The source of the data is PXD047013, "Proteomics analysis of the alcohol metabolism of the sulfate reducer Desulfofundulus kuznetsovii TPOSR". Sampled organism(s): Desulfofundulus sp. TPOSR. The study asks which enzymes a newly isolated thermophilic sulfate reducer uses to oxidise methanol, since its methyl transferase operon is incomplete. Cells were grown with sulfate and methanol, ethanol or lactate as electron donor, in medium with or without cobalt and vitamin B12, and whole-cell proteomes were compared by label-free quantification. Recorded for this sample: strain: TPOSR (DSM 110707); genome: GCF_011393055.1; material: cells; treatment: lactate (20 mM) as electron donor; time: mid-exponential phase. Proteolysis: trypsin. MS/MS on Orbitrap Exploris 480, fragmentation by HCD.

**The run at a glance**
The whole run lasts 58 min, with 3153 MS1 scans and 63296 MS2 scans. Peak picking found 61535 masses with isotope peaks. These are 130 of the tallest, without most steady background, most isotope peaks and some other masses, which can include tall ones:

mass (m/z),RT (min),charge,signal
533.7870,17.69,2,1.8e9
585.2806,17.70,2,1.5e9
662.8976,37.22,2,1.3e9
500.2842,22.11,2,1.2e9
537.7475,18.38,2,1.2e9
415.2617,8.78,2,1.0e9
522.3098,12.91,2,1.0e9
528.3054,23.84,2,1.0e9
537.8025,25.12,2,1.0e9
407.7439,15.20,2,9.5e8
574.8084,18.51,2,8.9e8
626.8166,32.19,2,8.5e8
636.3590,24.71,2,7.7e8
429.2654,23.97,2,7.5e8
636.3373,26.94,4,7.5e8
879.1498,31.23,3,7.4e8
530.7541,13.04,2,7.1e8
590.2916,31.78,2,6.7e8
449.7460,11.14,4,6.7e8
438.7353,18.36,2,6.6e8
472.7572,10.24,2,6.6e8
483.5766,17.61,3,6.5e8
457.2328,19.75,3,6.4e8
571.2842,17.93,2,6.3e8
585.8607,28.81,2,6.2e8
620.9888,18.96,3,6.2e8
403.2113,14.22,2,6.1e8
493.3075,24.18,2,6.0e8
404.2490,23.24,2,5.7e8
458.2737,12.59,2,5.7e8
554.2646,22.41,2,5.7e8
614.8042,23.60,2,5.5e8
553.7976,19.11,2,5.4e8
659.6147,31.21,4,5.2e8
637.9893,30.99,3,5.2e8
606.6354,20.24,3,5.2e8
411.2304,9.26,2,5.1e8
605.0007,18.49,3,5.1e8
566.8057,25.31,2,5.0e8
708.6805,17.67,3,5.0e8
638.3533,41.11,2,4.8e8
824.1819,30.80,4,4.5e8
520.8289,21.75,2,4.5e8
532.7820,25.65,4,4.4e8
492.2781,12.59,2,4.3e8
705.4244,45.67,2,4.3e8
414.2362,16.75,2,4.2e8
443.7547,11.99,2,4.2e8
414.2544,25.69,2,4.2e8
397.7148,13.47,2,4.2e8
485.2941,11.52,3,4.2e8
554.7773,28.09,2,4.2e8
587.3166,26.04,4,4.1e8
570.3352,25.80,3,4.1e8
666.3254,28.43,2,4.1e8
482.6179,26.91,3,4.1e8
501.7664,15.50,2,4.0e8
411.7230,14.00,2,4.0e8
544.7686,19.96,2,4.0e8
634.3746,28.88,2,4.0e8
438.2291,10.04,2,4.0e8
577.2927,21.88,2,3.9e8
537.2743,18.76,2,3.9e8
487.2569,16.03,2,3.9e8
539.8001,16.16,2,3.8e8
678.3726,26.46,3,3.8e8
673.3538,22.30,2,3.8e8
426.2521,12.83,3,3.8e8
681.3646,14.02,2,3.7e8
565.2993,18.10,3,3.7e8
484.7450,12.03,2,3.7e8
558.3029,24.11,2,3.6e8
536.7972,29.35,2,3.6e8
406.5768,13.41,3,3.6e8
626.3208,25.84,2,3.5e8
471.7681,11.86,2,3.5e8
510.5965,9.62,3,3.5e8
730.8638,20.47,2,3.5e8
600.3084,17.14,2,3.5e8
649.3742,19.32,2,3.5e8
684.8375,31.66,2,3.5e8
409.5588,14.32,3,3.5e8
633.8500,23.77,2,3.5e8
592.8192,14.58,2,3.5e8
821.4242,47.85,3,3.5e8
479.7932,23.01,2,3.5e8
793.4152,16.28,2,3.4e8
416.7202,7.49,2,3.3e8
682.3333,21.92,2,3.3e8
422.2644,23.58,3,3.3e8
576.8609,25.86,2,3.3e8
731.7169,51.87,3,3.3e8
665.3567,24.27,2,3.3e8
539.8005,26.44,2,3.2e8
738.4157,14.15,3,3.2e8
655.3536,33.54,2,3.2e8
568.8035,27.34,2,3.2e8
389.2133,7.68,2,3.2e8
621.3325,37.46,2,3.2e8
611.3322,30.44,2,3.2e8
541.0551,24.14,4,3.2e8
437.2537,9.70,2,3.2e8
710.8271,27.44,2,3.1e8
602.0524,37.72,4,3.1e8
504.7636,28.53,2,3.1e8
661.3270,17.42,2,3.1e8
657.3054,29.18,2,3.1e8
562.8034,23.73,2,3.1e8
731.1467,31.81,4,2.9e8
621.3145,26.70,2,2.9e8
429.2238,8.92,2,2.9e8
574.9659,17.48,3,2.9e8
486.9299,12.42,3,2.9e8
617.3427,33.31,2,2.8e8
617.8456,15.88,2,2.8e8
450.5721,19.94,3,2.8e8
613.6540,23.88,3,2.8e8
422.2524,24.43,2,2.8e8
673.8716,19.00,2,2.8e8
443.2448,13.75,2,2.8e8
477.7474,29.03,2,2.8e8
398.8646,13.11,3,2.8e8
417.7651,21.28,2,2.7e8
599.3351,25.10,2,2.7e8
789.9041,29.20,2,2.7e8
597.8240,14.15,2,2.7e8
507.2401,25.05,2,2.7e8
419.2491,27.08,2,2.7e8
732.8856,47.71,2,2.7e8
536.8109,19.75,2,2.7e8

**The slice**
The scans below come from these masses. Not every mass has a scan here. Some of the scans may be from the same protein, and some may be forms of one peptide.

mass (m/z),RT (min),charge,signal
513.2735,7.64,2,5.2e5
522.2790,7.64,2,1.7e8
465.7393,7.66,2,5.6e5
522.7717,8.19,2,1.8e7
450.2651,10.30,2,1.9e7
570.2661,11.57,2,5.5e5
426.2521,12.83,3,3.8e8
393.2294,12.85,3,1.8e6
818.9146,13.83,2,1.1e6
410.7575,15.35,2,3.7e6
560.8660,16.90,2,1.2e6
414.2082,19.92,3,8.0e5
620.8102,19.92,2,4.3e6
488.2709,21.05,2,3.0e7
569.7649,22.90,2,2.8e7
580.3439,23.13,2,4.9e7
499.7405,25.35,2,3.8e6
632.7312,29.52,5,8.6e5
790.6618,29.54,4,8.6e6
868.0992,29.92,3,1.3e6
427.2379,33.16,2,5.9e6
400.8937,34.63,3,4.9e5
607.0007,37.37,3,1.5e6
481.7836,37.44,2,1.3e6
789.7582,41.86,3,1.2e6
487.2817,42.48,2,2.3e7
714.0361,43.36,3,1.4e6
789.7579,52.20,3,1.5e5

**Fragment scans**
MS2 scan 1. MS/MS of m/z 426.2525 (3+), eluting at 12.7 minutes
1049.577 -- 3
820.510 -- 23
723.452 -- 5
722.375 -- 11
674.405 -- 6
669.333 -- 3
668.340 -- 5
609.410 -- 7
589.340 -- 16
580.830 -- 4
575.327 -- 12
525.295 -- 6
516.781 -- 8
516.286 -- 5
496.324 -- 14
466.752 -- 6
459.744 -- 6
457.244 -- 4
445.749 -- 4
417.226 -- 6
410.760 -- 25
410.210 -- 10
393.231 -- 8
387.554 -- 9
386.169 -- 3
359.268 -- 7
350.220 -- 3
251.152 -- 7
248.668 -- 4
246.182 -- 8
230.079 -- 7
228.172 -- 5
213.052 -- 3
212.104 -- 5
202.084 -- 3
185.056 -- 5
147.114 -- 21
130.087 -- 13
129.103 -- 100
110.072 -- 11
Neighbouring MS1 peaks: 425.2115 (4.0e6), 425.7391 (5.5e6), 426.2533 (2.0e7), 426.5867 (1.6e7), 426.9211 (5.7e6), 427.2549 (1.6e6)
Annotation: 129.103 y1-18 | 410.760 y7^2+ | 820.510 y7 | 147.114 y1 | 589.340 y10^2+ | 496.324 y4 | 130.087 y1-17 | 110.072 immonium H | 393.231 y10^3+ | 246.182 y2 | 516.781 y9-17^2+ | 359.268 y3 | 230.079 internal-DN | 609.410 y5 | 251.152 internal-IH | 459.744 b8^2+ | 674.405 internal-PNIHLV | 525.295 y9^2+ | 668.340 b6 | 723.452 y6 | 212.104 internal-NP | 228.172 b2 | 516.286 b9^2+ | 248.668 y4^2+ | 457.244 b4 | 580.830 y10-17^2+ | 350.220 internal-HLV | 1049.577 y9 | 202.084 internal-DN-28
Possible identities:
1. VKDNPNIHLVK - secure, 99%
Protein: Quinone-modifying oxidoreductase subunit QmoA (SAMN02745219_03059, A0A1M6L541, Desulfofundulus thermosubterraneus)

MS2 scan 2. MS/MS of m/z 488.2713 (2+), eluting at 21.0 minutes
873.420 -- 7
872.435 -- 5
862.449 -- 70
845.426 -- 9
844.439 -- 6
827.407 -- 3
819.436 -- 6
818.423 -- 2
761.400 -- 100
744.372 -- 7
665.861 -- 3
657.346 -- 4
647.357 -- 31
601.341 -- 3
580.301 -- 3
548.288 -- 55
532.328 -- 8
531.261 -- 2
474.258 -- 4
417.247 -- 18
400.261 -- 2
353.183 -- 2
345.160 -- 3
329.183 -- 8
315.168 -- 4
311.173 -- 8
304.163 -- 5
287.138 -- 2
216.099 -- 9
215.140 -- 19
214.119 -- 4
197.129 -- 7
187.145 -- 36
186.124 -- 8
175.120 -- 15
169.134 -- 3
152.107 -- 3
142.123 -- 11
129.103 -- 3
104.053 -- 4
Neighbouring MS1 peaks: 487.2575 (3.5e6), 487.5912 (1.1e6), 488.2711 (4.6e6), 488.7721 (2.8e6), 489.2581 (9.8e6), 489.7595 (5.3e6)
Annotation: 761.400 y6 | 862.449 y7 | 548.288 y4 | 187.145 a2 | 647.357 y5 | 215.140 b2 | 417.247 y3 | 175.120 y1 | 216.099 internal-TN | 845.426 y7-17 | 186.124 internal-NV-28 | 329.183 b3 | 311.173 b3-18 | 197.129 b2-18 | 744.372 y6-17 | 844.439 y7-18 | 304.163 y2 | 214.119 internal-NV | 104.053 immonium M | 315.168 internal-TNV | 345.160 internal-NVM | 531.261 y4-17 | 287.138 y2-17
Possible identities:
1. ITNVMLER - secure, 99%
Protein: Quinone-modifying oxidoreductase subunit QmoA (SAMN02745219_03059, A0A1M6L541, Desulfofundulus thermosubterraneus)

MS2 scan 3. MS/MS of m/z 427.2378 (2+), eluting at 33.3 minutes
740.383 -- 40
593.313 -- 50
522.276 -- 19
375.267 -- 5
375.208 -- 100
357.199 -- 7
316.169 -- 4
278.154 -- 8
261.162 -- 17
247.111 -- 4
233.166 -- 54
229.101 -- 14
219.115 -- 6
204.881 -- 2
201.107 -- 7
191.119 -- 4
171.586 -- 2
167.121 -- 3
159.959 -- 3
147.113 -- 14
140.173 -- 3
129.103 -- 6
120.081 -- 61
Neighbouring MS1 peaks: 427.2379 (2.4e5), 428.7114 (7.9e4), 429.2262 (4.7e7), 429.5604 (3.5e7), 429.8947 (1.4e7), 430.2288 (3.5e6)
Annotation: 375.208 y3 | 120.081 immonium F | 233.166 a2 | 593.313 y5 | 740.383 y6 | 522.276 y4 | 261.162 b2 | 147.113 y1 | 229.101 internal-PM | 278.154 y2 | 357.199 y3-18 | 201.107 internal-PM-28 | 129.103 y1-18 | 219.115 internal-FA | 316.169 internal-AFP | 191.119 internal-FA-28
Possible identities:
1. LFAFPMK - secure, 99%
Protein: Quinone-modifying oxidoreductase subunit QmoA (SAMN02745219_03059, A0A1M6L541, Desulfofundulus thermosubterraneus)

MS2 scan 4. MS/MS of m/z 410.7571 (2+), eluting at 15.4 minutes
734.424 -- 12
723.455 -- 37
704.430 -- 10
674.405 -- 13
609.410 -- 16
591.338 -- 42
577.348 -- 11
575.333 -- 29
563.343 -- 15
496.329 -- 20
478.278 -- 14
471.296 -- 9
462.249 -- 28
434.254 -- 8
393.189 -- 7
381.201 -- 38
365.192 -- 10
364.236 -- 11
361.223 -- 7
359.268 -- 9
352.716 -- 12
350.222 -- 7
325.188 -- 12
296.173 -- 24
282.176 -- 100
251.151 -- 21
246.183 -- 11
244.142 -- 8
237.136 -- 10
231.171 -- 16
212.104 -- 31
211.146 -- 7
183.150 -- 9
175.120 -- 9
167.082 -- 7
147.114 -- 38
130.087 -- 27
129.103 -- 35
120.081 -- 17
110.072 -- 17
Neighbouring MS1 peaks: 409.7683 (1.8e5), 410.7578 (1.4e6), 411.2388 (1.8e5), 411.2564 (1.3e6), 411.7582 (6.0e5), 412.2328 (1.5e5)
Relative to scan 1, this peptide measures about 456.24 Da lighter. The peaks in common include scan 1's y1, y2, y3, y4, y5 and y6. Moved by the same mass: that scan's b6 to 212.104 (b2 here).
Annotation: 147.114 y1 | 723.455 y6 | 129.103 y1-18 | 212.104 b2 | 575.333 b5 | 462.249 b4 | 130.087 y1-17 | 496.329 y4 | 110.072 immonium H | 609.410 y5 | 478.278 internal-NIHL | 674.405 b6 | 325.188 b3 | 364.236 internal-IHL | 246.183 y2 | 365.192 internal-NIH | 359.268 y3 | 434.254 a4 | 350.222 internal-HLV
Possible identities:
1. PNIHLVK - secure, 99%
Protein: Quinone-modifying oxidoreductase subunit QmoA (SAMN02745219_03059, A0A1M6L541, Desulfofundulus thermosubterraneus)

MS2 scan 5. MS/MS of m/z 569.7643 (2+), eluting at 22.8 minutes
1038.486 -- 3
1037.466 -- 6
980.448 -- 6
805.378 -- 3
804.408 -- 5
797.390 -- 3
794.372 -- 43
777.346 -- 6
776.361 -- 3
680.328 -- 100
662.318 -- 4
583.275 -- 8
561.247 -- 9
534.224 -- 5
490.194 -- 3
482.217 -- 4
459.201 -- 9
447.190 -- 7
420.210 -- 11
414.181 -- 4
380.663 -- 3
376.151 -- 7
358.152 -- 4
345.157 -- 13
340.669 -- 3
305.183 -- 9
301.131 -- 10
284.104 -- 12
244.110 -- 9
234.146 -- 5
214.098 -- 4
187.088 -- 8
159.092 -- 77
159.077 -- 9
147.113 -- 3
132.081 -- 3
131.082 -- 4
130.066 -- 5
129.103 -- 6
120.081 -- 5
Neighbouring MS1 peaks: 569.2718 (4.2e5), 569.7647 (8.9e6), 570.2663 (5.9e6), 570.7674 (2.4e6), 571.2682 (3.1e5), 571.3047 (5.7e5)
Annotation: 680.328 y6 | 159.092 immonium W | 794.372 y7 | 345.157 b3 | 420.210 y4 | 301.131 internal-WN | 459.201 b4 | 159.077 b2 | 561.247 parent-17^2+ | 305.183 y3 | 244.110 internal-GW | 583.275 y5 | 376.151 internal-PYD | 447.190 internal-PYDA | 980.448 y8 | 1037.466 y9 | 777.346 y7-17 | 129.103 y1-18 | 234.146 y2 | 534.224 internal-PYDAS | 482.217 y8-17^2+ | 131.082 a2 | 662.318 y6-18 | 358.152 internal-GWN | 776.361 y7-18 | 147.113 y1 | 490.194 internal-NPYD | 340.669 y6^2+
Possible identities:
1. TGWNPYDASK - secure, 99%
Protein: Quinone-modifying oxidoreductase subunit QmoA (SAMN02745219_03059, A0A1M6L541, Desulfofundulus thermosubterraneus)

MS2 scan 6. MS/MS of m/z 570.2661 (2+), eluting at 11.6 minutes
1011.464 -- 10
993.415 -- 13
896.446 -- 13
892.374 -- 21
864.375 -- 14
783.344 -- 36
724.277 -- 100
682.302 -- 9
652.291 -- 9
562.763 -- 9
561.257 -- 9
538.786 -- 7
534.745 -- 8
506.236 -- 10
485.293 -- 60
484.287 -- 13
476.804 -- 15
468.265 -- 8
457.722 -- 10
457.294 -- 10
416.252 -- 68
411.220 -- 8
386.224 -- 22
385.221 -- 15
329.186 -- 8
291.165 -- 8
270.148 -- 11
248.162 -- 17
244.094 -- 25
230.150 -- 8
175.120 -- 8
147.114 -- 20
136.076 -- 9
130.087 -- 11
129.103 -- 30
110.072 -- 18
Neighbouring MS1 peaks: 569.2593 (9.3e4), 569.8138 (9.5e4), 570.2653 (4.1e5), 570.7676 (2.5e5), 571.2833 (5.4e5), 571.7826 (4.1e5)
Annotation: 724.277 b7 | 416.252 y4 | 783.344 y7 | 129.103 y1-18 | 244.094 b3 | 892.374 b9 | 147.114 y1 | 248.162 y2 | 864.375 a9 | 896.446 y8 | 993.415 b10 | 270.148 internal-PAT | 130.087 y1-17 | 1011.464 y9 | 506.236 y9^2+ | 682.302 y6 | 561.257 parent-18^2+ | 534.745 y10^2+ | 230.150 y2-18
Possible identities:
1. AGDITEDPATK, carrying a sodium ion in place of a proton (+21.982 Da) at an undetermined site - probable, 90%
Protein: Quinone-modifying oxidoreductase subunit QmoA (SAMN02745219_03059, A0A1M6L541, Desulfofundulus thermosubterraneus)

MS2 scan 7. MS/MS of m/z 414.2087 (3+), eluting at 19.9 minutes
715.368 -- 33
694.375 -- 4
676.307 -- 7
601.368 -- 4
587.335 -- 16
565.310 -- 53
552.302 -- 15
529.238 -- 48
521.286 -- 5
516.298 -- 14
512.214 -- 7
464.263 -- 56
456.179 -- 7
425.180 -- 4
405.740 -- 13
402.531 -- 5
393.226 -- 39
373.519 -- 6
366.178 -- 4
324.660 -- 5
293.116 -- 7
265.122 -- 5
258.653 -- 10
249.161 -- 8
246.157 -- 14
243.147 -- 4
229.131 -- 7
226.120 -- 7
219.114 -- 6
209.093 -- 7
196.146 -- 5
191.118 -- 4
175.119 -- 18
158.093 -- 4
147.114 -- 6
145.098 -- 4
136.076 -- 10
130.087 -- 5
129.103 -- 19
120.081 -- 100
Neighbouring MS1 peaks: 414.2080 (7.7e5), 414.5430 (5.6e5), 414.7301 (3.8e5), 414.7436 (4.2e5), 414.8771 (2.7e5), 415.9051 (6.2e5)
Annotation: 120.081 immonium F | 464.263 y4 | 565.310 y5 | 529.238 b5 | 393.226 y3 | 175.119 y1 | 246.157 y2 | 226.120 b2-17 | 229.131 y2-17 | 512.214 b5-17 | 676.307 b6 | 219.114 internal-AF | 265.122 b5^2+ | 243.147 b2 | 158.093 y1-17 | 694.375 y6-18 | 191.118 internal-AF-28
Possible identities:
1. NKGNDFTAFAR - secure, 99%
Protein: UDP-N-acetylmuramoylalanine--D-glutamate ligase (murD, A0A1M6CCH0, Desulfofundulus thermosubterraneus)

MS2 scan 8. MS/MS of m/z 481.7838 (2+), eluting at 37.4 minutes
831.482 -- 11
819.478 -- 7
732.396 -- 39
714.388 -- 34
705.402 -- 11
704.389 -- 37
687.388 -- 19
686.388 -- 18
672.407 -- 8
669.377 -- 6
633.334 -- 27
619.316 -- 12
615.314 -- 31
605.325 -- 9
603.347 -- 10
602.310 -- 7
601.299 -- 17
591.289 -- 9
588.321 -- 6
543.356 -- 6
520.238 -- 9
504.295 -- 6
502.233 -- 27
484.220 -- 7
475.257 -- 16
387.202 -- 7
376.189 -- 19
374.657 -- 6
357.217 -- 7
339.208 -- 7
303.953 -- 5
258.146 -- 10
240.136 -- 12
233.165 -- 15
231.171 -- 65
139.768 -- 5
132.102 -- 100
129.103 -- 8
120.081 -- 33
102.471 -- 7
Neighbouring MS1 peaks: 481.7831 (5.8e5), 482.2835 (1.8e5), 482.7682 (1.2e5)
Annotation: 132.102 y1 | 231.171 y2 | 732.396 b6 | 714.388 b6-18 | 120.081 immonium F | 615.314 b5-18 | 502.233 b4-18 | 376.189 internal-FDL | 475.257 internal-FDLV | 240.136 b2-18 | 258.146 b2 | 520.238 b4 | 387.202 b3-18
Possible identities:
1. EKFDLVVL - secure, 99%
Protein: Quinone-modifying oxidoreductase subunit QmoA (SAMN02745219_03059, A0A1M6L541, Desulfofundulus thermosubterraneus)

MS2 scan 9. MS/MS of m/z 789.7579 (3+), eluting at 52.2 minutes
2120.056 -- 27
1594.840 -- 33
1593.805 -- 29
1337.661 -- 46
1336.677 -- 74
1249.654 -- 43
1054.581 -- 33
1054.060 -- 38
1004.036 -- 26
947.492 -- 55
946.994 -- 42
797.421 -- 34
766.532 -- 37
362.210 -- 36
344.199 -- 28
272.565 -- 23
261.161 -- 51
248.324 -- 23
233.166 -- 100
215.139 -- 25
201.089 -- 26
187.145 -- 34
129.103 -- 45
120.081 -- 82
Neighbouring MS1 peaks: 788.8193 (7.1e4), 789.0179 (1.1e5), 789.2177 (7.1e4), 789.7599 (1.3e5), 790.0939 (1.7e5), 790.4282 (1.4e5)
Annotation: 233.166 a2 | 120.081 immonium F | 1336.677 y12 | 947.492 y18^2+ isotope | 261.161 b2 | 129.103 y1-18 | 1249.654 y11 | 946.994 y18^2+ | 1054.060 y20^2+ | 362.210 b3 | 187.145 internal-LT-28 | 797.421 y15^2+ | 1593.805 y15 | 344.199 b3-18 | 201.089 internal-AE | 215.139 internal-LT
Possible identities:
1. FLTLAEVTGVSGQEGD(me)FEVKVK - outside chance, 20%
2. FLTLAEVTGVSGQE(me)GDFEVKVK - outside chance, 5%
3. FLTLAEVTGVSGQEGDFE(me)VKVK - outside chance, 5%
The fragments leave the site open.
Protein: Quinone-modifying oxidoreductase subunit QmoA (SAMN02745219_03059, A0A1M6L541, Desulfofundulus thermosubterraneus), if the peptide is right

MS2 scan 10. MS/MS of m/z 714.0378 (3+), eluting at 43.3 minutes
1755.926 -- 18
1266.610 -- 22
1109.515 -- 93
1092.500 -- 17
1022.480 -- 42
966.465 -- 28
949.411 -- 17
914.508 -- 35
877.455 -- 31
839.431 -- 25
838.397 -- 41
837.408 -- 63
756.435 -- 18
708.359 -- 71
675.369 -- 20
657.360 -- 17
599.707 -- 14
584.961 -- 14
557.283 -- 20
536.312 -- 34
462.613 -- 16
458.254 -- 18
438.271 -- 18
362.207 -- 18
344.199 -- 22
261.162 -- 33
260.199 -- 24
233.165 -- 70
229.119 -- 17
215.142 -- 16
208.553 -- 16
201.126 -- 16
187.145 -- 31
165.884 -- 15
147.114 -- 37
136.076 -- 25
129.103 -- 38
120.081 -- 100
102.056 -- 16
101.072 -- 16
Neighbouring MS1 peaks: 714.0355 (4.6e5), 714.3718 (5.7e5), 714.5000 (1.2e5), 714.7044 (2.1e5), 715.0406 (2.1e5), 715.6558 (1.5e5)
Annotation: 120.081 immonium F | 1109.515 y10 | 708.359 y6 | 233.165 a2 | 837.408 y7 | 1022.480 y9 | 129.103 y1-18 | 147.114 y1 | 914.508 b9-18 | 536.312 y4 | 261.162 b2 | 187.145 internal-LT-28 | 344.199 b3-18 | 675.369 b6 | 362.207 b3 | 756.435 b7-18 | 657.360 b6-18 | 1092.500 y10-17 | 229.119 internal-EV | 101.072 immonium Q | 201.126 internal-VT | 215.142 internal-LT | 102.056 immonium E
Possible identities:
1. FLTLAEVTGVSGQEGDFE(me)VK - outside chance, 25%
Protein: Quinone-modifying oxidoreductase subunit QmoA (SAMN02745219_03059, A0A1M6L541, Desulfofundulus thermosubterraneus), if the peptide is right

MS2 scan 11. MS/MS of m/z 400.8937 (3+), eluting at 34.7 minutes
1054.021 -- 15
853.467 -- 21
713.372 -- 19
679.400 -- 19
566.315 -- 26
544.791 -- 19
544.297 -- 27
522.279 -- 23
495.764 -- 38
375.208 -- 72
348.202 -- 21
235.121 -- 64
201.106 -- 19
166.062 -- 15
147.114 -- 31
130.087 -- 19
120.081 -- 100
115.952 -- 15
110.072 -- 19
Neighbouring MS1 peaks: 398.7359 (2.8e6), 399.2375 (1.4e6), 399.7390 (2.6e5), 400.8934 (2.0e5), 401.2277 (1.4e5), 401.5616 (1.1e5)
Against scan 3, this peptide measures about 347.20 Da heavier. The peaks in common include that scan's y1, y3 and y4.
Annotation: 120.081 immonium F | 375.208 y3 | 235.121 internal-PH | 495.764 y8^2+ | 147.114 y1 | 544.297 y9^2+ | 566.315 internal-PHLFA | 522.279 y4 | 853.467 y7 | 348.202 b3 | 110.072 immonium H | 130.087 y1-17 | 679.400 b6
Possible identities:
1. LPHLFAFPMK - secure, 99%
Protein: Quinone-modifying oxidoreductase subunit QmoA (SAMN02745219_03059, A0A1M6L541, Desulfofundulus thermosubterraneus)

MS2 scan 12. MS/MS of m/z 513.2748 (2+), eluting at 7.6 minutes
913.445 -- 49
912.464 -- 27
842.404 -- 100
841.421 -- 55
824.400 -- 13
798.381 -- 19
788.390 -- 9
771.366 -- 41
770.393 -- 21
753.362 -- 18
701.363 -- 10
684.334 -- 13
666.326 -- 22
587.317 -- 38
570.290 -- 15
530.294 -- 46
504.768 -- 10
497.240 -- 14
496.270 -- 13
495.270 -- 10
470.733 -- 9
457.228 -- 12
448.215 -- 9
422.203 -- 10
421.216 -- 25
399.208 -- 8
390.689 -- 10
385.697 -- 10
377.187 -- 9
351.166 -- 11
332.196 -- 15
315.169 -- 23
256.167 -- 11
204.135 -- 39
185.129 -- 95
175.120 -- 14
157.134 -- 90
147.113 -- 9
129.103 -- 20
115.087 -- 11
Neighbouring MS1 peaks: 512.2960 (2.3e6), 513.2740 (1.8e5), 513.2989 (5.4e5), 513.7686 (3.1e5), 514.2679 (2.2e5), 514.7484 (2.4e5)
Annotation: 185.129 b2 | 157.134 a2 | 841.421 y9 | 530.294 y5 | 204.135 y2 | 587.317 y6 | 912.464 y10 | 421.216 y9^2+ | 315.169 y3-17 | 770.393 y8 | 129.103 y1-18 | 753.362 y8-17 | 570.290 y6-17 | 332.196 y3 | 824.400 y9-17 | 684.334 y7-17 | 256.167 b3 | 385.697 y8^2+ | 504.768 parent-17^2+ | 701.363 y7 | 422.203 b5-17 | 448.215 y10-17^2+ | 147.113 y1 | 377.187 y8-17^2+
Possible identities:
1. LAAS(-h2o)NGPTQGK - probable, 90%
Protein: Quinone-modifying oxidoreductase subunit QmoA (SAMN02745219_03059, A0A1M6L541, Desulfofundulus thermosubterraneus)

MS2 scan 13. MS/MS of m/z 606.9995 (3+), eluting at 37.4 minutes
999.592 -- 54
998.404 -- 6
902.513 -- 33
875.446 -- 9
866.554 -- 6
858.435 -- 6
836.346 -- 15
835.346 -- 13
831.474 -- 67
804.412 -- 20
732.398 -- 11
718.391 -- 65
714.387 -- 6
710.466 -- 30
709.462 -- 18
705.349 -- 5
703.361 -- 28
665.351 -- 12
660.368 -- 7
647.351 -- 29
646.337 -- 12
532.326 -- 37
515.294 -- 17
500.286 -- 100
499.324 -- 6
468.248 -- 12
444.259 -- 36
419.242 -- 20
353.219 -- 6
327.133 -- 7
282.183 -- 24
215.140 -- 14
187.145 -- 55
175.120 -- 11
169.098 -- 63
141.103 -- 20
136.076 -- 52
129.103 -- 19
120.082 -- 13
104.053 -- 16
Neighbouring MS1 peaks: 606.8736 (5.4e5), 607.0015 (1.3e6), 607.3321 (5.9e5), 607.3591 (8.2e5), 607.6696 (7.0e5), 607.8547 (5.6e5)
Annotation: 831.474 b7 | 444.259 y4 | 703.361 y7 | 804.412 y8 | 515.294 y5 | 104.053 immonium M | 120.082 immonium F | 646.337 y6 | 175.120 y1 | 732.398 b6 | 875.446 y9 | 714.387 b6-18
Possible identities:
1. EKFDLVVLATGMAPATR - secure, 99%
Protein: Quinone-modifying oxidoreductase subunit QmoA (SAMN02745219_03059, A0A1M6L541, Desulfofundulus thermosubterraneus)
Apparently also in the isolation window: TLPAIADIPFR, charge 2, m/z 607.35; its peaks: 215.140 b2 | 419.242 y3 | 532.326 y4 | 647.351 y5 | 718.391 y6 | 902.513 y8

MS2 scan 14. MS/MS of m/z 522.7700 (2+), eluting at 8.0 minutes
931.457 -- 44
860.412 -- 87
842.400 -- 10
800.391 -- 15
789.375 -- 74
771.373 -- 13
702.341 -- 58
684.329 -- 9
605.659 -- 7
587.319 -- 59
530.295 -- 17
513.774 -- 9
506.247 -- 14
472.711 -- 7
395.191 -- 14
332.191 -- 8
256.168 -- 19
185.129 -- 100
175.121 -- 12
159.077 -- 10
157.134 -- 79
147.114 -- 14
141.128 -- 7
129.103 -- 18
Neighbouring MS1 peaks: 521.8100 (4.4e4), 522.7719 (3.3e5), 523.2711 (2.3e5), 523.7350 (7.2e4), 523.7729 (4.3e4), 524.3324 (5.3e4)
Relative to scan 12, the neutral mass is about 18.99 Da heavier. Recurring here: that scan's b2, b3, y1, y3, y5 and y6. Shifted by that mass, divided by the ion's charge: that scan's y8 to 789.375, y8^2+ to 395.191, y9 to 860.412, y10 to 931.457.
Annotation: 185.129 b2 | 860.412 y9 | 157.134 a2 | 789.375 y8 | 587.319 y6 | 702.341 y7 | 931.457 y10 | 256.168 b3 | 129.103 y1-18 | 530.295 y5 | 147.114 y1 | 395.191 y8^2+ | 771.373 y8-18 | 842.400 y9-18 | 159.077 internal-AS | 684.329 y7-18 | 513.774 parent-18^2+ | 332.191 y3
Possible identities:
1. LAASN(deam)GPTQGK - secure, 99%
Protein: Quinone-modifying oxidoreductase subunit QmoA (SAMN02745219_03059, A0A1M6L541, Desulfofundulus thermosubterraneus)

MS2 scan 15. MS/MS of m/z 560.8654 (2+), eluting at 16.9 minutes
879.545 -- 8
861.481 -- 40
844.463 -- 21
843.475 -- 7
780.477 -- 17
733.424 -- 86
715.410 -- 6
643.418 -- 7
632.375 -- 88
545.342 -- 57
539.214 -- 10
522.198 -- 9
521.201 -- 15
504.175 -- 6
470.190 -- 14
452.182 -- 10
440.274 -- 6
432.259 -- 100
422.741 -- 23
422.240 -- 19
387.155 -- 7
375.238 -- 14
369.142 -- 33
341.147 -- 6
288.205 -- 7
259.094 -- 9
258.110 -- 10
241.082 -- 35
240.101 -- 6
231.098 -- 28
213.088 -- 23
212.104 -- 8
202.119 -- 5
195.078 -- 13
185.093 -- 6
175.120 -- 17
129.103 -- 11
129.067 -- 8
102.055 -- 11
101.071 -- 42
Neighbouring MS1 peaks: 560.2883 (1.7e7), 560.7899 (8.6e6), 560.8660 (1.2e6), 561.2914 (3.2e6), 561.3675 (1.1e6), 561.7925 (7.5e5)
Annotation: 780.477 y6 | 175.120 y1 | 102.055 immonium E | 879.545 y7 | 288.205 y2 | 643.418 y5 | 440.274 y7^2+
Possible identities:
1. KLVHELIIR - probable, 90%
Protein: UDP-N-acetylmuramoylalanine--D-glutamate ligase (murD, A0A1M6CCH0, Desulfofundulus thermosubterraneus)
Apparently also in the isolation window: EEQTSLGSIR, charge 2, m/z 560.29; its peaks: 259.094 b2 | 375.238 y3 | 387.155 b3 | 432.259 y4 | 545.342 y5 | 632.375 y6 | 733.424 y7 | 861.481 y8

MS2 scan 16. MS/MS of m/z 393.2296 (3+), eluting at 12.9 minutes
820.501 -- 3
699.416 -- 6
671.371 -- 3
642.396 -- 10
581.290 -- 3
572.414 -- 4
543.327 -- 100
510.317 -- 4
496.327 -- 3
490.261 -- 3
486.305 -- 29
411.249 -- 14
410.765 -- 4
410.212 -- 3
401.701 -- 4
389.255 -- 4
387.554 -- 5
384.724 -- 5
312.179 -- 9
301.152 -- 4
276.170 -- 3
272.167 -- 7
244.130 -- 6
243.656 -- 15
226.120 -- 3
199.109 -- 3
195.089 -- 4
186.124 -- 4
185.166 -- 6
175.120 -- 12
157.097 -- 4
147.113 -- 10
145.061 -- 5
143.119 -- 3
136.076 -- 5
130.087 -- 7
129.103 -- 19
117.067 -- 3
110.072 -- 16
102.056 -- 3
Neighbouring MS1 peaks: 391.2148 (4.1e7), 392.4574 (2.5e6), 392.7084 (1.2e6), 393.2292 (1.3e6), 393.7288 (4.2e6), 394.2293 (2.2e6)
Against scan 1, this peptide measures about 99.07 Da lighter. The two peak together, so the shorter may have broken off the longer in the ion source. Shared peaks include scan 1's y1, y4 and y7. Shifted by that mass, divided by the ion's charge: that scan's b8^2+ to 410.212 (b7^2+ here).
Annotation: 129.103 y1-18 | 110.072 immonium H | 147.113 y1 | 130.087 y1-17 | 244.130 b2 | 387.554 parent-17^3+ | 401.701 b7-17^2+ | 496.327 y4 | 226.120 b2-18 | 410.212 b7^2+ | 820.501 y7
Possible identities:
1. KDNPNIHLVK - probable, 90%
Protein: Quinone-modifying oxidoreductase subunit QmoA (SAMN02745219_03059, A0A1M6L541, Desulfofundulus thermosubterraneus)

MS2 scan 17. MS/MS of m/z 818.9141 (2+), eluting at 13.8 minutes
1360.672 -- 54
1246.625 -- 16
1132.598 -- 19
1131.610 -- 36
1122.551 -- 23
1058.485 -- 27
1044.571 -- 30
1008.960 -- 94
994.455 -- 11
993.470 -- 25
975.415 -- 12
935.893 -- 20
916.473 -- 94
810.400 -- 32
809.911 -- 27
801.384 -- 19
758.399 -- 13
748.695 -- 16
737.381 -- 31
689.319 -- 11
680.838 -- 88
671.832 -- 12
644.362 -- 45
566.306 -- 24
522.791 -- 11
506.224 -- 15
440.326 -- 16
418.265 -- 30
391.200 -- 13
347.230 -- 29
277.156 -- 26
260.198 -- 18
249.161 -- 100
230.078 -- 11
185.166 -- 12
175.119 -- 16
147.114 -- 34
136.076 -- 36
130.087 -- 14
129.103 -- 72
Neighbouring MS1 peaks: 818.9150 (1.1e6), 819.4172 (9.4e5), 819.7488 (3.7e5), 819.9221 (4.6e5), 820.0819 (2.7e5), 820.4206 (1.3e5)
Annotation: 249.161 a2 | 916.473 y9 | 680.838 y13^2+ | 129.103 y1-18 | 1360.672 y13 | 644.362 y6 | 1131.610 y11 | 136.076 immonium Y | 147.114 y1 | 810.400 parent-17^2+ | 737.381 y14^2+ | 1044.571 y10 | 418.265 y4 | 347.230 y3 | 809.911 parent-18^2+ | 277.156 b2 | 993.470 b9 | 566.306 y11^2+ | 260.198 y2 | 1246.625 y12 | 506.224 b4 | 130.087 y1-17 | 758.399 y7 | 391.200 b3 | 671.832 y13-18^2+ | 689.319 b13^2+ | 230.078 internal-ND | 522.791 y10^2+
Possible identities:
1. YINDSKGTNPEASIK - secure, 99%
Protein: UDP-N-acetylmuramoylalanine--D-glutamate ligase (murD, A0A1M6CCH0, Desulfofundulus thermosubterraneus)

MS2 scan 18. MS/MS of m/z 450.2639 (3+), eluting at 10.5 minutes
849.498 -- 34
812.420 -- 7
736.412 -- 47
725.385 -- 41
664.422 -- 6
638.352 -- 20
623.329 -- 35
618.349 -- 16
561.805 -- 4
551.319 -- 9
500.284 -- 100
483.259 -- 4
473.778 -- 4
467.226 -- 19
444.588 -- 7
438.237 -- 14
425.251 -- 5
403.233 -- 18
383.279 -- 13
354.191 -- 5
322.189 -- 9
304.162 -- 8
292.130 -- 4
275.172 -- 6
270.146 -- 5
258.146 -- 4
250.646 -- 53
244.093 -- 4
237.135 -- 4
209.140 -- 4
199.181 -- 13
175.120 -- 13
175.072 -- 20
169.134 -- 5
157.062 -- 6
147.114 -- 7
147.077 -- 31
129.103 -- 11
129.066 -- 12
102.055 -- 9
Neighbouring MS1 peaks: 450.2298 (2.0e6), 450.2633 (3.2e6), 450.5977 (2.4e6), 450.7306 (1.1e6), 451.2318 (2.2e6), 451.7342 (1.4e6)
Annotation: 500.284 y4 | 250.646 y4^2+ | 849.498 b8 | 467.226 internal-PSD(-h2o)GK | 403.233 y3 | 618.349 y11^2+ | 199.181 a2 | 383.279 b3 | 175.120 y1 | 102.055 immonium E | 304.162 y2 | 444.588 parent-17^3+ | 425.251 b8^2+ | 483.259 y4-17 | 561.805 y10^2+ | 473.778 b9^2+
Possible identities:
1. ILRPSD(-h2o)GKPVER - uncertain, 45%
2. ILRPS(-h2o)DGKPVER - uncertain, 45%
The fragments leave the site open.
Protein: Quinone-modifying oxidoreductase subunit QmoA (SAMN02745219_03059, A0A1M6L541, Desulfofundulus thermosubterraneus)

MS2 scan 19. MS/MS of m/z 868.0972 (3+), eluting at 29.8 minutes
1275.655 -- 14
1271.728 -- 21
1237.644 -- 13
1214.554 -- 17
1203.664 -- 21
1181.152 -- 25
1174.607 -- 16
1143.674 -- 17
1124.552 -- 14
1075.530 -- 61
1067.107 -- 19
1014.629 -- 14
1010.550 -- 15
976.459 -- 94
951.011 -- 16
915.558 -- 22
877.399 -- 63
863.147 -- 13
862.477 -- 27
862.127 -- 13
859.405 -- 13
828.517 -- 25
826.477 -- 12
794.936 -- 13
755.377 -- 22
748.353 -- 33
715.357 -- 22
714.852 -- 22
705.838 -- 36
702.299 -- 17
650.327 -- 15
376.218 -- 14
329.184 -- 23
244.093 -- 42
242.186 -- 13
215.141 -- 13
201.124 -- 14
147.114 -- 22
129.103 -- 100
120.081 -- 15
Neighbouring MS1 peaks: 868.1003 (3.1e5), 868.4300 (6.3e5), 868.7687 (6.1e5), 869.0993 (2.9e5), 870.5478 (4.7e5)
Annotation: 129.103 y1-18 | 976.459 y8 | 877.399 y7 | 1075.530 y9 | 244.093 b3 | 705.838 b14-18^2+ | 748.353 y6 | 755.377 b15-18^2+ | 147.114 y1 | 715.357 b14^2+ isotope | 714.852 b14^2+ | 702.299 b7 | 1214.554 b12 | 951.011 y17^2+ | 1174.607 y10 | 201.124 internal-TV | 1275.655 y11 | 376.218 y3 | 215.141 internal-IT
Possible identities:
1. AGDITEDPATKDLTVVVEDQETQK - probable, 90%
Protein: Quinone-modifying oxidoreductase subunit QmoA (SAMN02745219_03059, A0A1M6L541, Desulfofundulus thermosubterraneus)
Apparently also in the isolation window: KIEVIYSGELAKQEVSPITTAVVK, charge 3, m/z 868.17; its peaks: 242.186 b2 | 915.558 y9 | 1014.629 y10 | 1143.674 y11 | 1203.664 b11 | 1271.728 y12

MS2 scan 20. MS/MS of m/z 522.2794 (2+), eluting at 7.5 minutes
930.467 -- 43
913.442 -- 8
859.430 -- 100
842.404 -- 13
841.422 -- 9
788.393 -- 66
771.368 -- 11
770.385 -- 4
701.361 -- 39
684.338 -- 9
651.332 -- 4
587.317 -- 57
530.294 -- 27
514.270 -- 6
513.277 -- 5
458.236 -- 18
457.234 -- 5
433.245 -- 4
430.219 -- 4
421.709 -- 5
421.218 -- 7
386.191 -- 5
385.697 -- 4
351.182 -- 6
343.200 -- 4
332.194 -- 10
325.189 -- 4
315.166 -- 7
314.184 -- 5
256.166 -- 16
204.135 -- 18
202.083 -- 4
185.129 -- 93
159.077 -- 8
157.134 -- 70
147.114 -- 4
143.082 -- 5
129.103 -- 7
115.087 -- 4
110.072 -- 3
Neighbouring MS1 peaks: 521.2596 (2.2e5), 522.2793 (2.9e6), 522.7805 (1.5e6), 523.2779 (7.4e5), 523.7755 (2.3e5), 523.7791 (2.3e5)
Against scan 14, this peptide measures about 0.98 Da lighter. Shared peaks include that scan's b2, b3, y1, y3, y5 and y6. Moved by the same mass: scan 14's y7 to 701.361, y8 to 788.393, y9 to 859.430, y10 to 930.467.
Annotation: 859.430 y9 | 185.129 b2 | 157.134 a2 | 788.393 y8 | 587.317 y6 | 930.467 y10 | 701.361 y7 | 530.294 y5 | 204.135 y2 | 256.166 b3 | 842.404 y9-17 | 771.368 y8-17 | 332.194 y3 | 841.422 y9-18 | 684.338 y7-17 | 913.442 y10-17 | 159.077 internal-AS | 129.103 y1-18 | 421.218 y9-18^2+ | 315.166 y3-17 | 351.182 y7^2+ | 421.709 y9-17^2+ | 513.277 parent-18^2+ | 143.082 internal-AA | 314.184 y3-18 | 430.219 y9^2+ | 770.385 y8-18 | 147.114 y1 | 343.200 b4 | 433.245 y4 | 115.087 internal-AA-28 | 325.189 b4-18 | 385.697 y8-18^2+ | 202.083 internal-SN
Possible identities:
1. LAASNGPTQGK - secure, 99%
Protein: Quinone-modifying oxidoreductase subunit QmoA (SAMN02745219_03059, A0A1M6L541, Desulfofundulus thermosubterraneus)

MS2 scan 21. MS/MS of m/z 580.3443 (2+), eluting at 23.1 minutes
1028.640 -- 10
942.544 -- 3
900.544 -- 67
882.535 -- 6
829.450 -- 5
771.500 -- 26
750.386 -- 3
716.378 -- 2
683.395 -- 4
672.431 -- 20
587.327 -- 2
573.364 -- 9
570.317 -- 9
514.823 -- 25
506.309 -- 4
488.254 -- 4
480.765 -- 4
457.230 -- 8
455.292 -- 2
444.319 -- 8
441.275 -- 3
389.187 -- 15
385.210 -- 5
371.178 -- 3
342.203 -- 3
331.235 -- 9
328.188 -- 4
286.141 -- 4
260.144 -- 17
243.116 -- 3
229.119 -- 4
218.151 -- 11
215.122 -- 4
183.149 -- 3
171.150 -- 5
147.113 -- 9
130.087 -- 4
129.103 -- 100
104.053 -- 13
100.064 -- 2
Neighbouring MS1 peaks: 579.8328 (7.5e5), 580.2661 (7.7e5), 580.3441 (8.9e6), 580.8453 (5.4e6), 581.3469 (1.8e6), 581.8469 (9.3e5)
Annotation: no assignments
Possible identities: unidentified

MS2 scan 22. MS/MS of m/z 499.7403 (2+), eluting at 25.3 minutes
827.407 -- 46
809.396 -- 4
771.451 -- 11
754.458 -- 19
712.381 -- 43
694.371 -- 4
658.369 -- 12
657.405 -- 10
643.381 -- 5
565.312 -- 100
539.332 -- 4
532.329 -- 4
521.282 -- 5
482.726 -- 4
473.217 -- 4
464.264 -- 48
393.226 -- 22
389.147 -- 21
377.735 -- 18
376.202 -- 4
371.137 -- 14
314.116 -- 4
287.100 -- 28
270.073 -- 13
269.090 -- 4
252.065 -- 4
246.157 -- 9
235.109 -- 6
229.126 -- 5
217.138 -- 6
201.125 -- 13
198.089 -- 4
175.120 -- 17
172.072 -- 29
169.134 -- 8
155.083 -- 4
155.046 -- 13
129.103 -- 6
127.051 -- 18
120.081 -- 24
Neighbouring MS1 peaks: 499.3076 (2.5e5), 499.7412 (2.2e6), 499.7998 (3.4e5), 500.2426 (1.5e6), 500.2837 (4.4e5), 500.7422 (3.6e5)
Against scan 7, the neutral mass is about 242.14 Da lighter. Recurring here: scan 7's y1, y2, y3, y4 and y5. Moved by the same mass: that scan's b5 to 287.100 (b3 here).
Annotation: 565.312 y5 | 464.264 y4 | 827.407 y7 | 712.381 y6 | 172.072 b2 | 287.100 b3 | 120.081 immonium F | 393.226 y3 | 175.120 y1 | 155.046 b2-17 | 270.073 b3-17 | 246.157 y2 | 269.090 b3-18 | 809.396 y7-18 | 376.202 y3-17 | 694.371 y6-18
Possible identities:
1. GNDFTAFAR - secure, 99%
Protein: UDP-N-acetylmuramoylalanine--D-glutamate ligase (murD, A0A1M6CCH0, Desulfofundulus thermosubterraneus)

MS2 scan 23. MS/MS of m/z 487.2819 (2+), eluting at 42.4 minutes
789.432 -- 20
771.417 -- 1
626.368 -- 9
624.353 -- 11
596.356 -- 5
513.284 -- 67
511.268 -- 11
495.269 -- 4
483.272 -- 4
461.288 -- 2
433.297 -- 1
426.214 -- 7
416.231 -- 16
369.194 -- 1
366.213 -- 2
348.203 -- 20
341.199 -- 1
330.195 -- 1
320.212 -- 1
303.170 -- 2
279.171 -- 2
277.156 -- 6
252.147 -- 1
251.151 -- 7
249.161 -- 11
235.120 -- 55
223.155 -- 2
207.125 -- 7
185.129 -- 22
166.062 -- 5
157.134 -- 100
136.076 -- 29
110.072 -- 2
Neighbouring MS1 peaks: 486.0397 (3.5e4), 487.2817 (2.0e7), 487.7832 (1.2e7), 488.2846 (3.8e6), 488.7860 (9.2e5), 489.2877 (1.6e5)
Annotation: 157.134 a2 | 513.284 y4 | 235.120 internal-PH | 136.076 immonium Y | 185.129 b2 | 789.432 y6 | 348.203 internal-LPH | 416.231 y3 | 511.268 internal-YLPH | 249.161 internal-IY-28 | 626.368 y5 | 251.151 internal-HL | 207.125 internal-PH-28 | 277.156 internal-IY | 279.171 y2 | 461.288 internal-LPHL | 110.072 immonium H | 223.155 internal-HL-28
Possible identities:
1. AIYLPHLF - secure, 99%
Protein: Quinone-modifying oxidoreductase subunit QmoA (SAMN02745219_03059, A0A1M6L541, Desulfofundulus thermosubterraneus)

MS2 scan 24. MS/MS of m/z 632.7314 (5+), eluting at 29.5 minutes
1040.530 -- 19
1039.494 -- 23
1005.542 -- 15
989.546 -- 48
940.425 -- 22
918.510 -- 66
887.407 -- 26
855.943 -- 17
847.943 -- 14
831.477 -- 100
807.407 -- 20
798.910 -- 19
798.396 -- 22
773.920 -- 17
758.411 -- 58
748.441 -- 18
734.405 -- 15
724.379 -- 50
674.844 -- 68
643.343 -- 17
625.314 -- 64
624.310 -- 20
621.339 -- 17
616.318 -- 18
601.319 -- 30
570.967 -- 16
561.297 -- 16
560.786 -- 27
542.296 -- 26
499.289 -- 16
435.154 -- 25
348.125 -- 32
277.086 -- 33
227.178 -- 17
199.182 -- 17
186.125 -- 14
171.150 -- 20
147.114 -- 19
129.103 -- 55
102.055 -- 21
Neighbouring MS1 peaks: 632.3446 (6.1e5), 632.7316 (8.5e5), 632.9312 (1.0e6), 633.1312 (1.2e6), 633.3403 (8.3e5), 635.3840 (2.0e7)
Annotation: 674.844 y11^2+ | 625.314 y10^2+ | 758.411 y20^3+ | 129.103 y1-18 | 724.379 y12^2+ | 560.786 y9^2+ | 542.296 b6 | 887.407 b9 | 798.396 b16-18^2+ | 102.055 immonium E | 807.407 b16^2+ | 147.114 y1 | 748.441 y6 | 773.920 y13^2+ | 643.343 b7 | 1005.542 y8 | 847.943 b17-18^2+ | 186.125 b2
Possible identities:
1. GKAGDITEDPATKDLTVVVEDQETQKLMK - probable, 90%
Protein: Quinone-modifying oxidoreductase subunit QmoA (SAMN02745219_03059, A0A1M6L541, Desulfofundulus thermosubterraneus)

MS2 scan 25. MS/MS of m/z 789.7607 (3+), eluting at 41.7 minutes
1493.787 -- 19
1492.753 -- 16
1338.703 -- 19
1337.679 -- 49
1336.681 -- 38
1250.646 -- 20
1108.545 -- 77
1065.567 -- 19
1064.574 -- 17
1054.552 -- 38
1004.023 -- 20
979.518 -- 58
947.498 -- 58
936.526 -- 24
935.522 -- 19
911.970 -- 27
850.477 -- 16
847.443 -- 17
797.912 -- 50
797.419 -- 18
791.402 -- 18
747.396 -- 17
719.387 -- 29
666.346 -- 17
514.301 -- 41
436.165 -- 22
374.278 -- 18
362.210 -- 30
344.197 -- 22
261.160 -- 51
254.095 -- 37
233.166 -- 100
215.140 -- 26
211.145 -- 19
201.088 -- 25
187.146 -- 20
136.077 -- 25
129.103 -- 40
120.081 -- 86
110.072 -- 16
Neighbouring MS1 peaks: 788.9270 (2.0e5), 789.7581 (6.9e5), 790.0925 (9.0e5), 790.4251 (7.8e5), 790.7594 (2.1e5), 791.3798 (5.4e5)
Annotation: 233.166 a2 | 120.081 immonium F | 261.160 b2 | 1337.679 y12 isotope | 129.103 y1-18 | 1336.681 y12 | 362.210 b3 | 344.197 b3-18 | 935.522 y8 | 797.419 y15^2+ | 374.278 y3 | 1064.574 y9 | 1492.753 y14
Possible identities:
1. FLTLAEVTGVSGQEGD(me)FEVKVK - outside chance, 25%
2. FLTLAEVTGVSGQEGDFE(me)VKVK - outside chance, 10%
The fragments leave the site open.
Protein: Quinone-modifying oxidoreductase subunit QmoA (SAMN02745219_03059, A0A1M6L541, Desulfofundulus thermosubterraneus), if the peptide is right

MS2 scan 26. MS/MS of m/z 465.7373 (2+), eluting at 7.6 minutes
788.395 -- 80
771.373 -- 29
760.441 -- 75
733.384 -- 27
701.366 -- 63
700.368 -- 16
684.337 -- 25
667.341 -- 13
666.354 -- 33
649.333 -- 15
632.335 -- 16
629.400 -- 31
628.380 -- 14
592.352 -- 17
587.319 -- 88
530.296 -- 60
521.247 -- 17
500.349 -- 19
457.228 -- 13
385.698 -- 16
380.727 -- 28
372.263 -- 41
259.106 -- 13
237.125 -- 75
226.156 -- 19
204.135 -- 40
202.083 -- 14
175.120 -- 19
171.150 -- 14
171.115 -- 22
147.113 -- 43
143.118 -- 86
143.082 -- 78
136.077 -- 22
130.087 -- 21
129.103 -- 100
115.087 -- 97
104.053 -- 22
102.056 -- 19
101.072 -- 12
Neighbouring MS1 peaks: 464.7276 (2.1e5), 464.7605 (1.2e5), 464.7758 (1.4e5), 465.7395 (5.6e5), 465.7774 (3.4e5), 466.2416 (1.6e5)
Compared with scan 20, this peptide measures about 113.08 Da lighter. The two peak together, so the shorter may have broken off the longer in the ion source. Shared peaks include scan 20's y1, y2, y5, y6, y7 and y8. Moved by the same mass: scan 20's b3 to 143.082 (b2 here).
Annotation: 129.103 y1-18 | 115.087 a2 | 587.319 y6 | 788.395 y8 | 143.082 b2 | 701.366 y7 | 530.296 y5 | 147.113 y1 | 204.135 y2 | 771.373 y8-17 | 684.337 y7-17 | 130.087 y1-17 | 385.698 y8-18^2+ | 202.083 internal-SN | 259.106 internal-SNG | 457.228 parent-17^2+ | 101.072 immonium Q
Possible identities:
1. AASNGPTQGK - secure, 99%
Protein: Quinone-modifying oxidoreductase subunit QmoA (SAMN02745219_03059, A0A1M6L541, Desulfofundulus thermosubterraneus)

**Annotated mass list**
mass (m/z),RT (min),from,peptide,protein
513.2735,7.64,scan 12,LAAS(-h2o)NGPTQGK,Quinone-modifying oxidoreductase subunit QmoA (A0A1M6L541)
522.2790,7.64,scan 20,LAASNGPTQGK,Quinone-modifying oxidoreductase subunit QmoA (A0A1M6L541)
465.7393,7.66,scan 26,AASNGPTQGK,Quinone-modifying oxidoreductase subunit QmoA (A0A1M6L541)
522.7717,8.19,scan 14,LAASN(deam)GPTQGK,Quinone-modifying oxidoreductase subunit QmoA (A0A1M6L541)
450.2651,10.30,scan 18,ILRPSD(-h2o)GKPVER (site uncertain),Quinone-modifying oxidoreductase subunit QmoA (A0A1M6L541)
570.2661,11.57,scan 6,AGDITEDPATK with a sodium ion in place of a proton (+21.982 Da) (unlocalised),Quinone-modifying oxidoreductase subunit QmoA (A0A1M6L541)
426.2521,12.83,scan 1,VKDNPNIHLVK,Quinone-modifying oxidoreductase subunit QmoA (A0A1M6L541)
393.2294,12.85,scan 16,KDNPNIHLVK,Quinone-modifying oxidoreductase subunit QmoA (A0A1M6L541)
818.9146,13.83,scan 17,YINDSKGTNPEASIK,murD
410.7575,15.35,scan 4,PNIHLVK,Quinone-modifying oxidoreductase subunit QmoA (A0A1M6L541)
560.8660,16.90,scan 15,KLVHELIIR,murD
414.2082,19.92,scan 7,NKGNDFTAFAR,murD
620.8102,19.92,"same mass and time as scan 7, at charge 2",NKGNDFTAFAR,murD
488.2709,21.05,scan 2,ITNVMLER,Quinone-modifying oxidoreductase subunit QmoA (A0A1M6L541)
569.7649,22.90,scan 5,TGWNPYDASK,Quinone-modifying oxidoreductase subunit QmoA (A0A1M6L541)
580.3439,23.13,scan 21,no label,-
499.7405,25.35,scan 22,GNDFTAFAR,murD
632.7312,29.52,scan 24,GKAGDITEDPATKDLTVVVEDQETQKLMK,Quinone-modifying oxidoreductase subunit QmoA (A0A1M6L541)
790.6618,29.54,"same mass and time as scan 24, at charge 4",GKAGDITEDPATKDLTVVVEDQETQKLMK,Quinone-modifying oxidoreductase subunit QmoA (A0A1M6L541)
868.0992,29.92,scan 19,AGDITEDPATKDLTVVVEDQETQK,Quinone-modifying oxidoreductase subunit QmoA (A0A1M6L541)
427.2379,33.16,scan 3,LFAFPMK,Quinone-modifying oxidoreductase subunit QmoA (A0A1M6L541)
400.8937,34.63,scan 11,LPHLFAFPMK,Quinone-modifying oxidoreductase subunit QmoA (A0A1M6L541)
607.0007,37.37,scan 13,EKFDLVVLATGMAPATR,Quinone-modifying oxidoreductase subunit QmoA (A0A1M6L541)
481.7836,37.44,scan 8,EKFDLVVL,Quinone-modifying oxidoreductase subunit QmoA (A0A1M6L541)
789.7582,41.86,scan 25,FLTLAEVTGVSGQEGD(me)FEVKVK (only a guess),"Quinone-modifying oxidoreductase subunit QmoA (A0A1M6L541), if the peptide is right"
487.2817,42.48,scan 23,AIYLPHLF,Quinone-modifying oxidoreductase subunit QmoA (A0A1M6L541)
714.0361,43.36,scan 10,FLTLAEVTGVSGQEGDFE(me)VK (only a guess),"Quinone-modifying oxidoreductase subunit QmoA (A0A1M6L541), if the peptide is right"
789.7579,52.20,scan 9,FLTLAEVTGVSGQEGD(me)FEVKVK (only a guess),"Quinone-modifying oxidoreductase subunit QmoA (A0A1M6L541), if the peptide is right"

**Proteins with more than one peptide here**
- Scans 1, 2, 3, 4, 5, 6, 8, 11, 12, 13, 14, 16, 18, 19, 20, 23, 24 and 26: 16 peptides of Quinone-modifying oxidoreductase subunit QmoA (SAMN02745219_03059, A0A1M6L541, Desulfofundulus thermosubterraneus). These scans cover residues 132-144, 187-196, 209-239 and 301-357 of its 413 residues. Scans 9, 10 and 25 may belong here too.
- Scans 7, 15, 17 and 22: 4 peptides of UDP-N-acetylmuramoylalanine--D-glutamate ligase (murD, A0A1M6CCH0, Desulfofundulus thermosubterraneus). These scans cover residues 326-340, 357-367 and 445-453 of its 459 residues.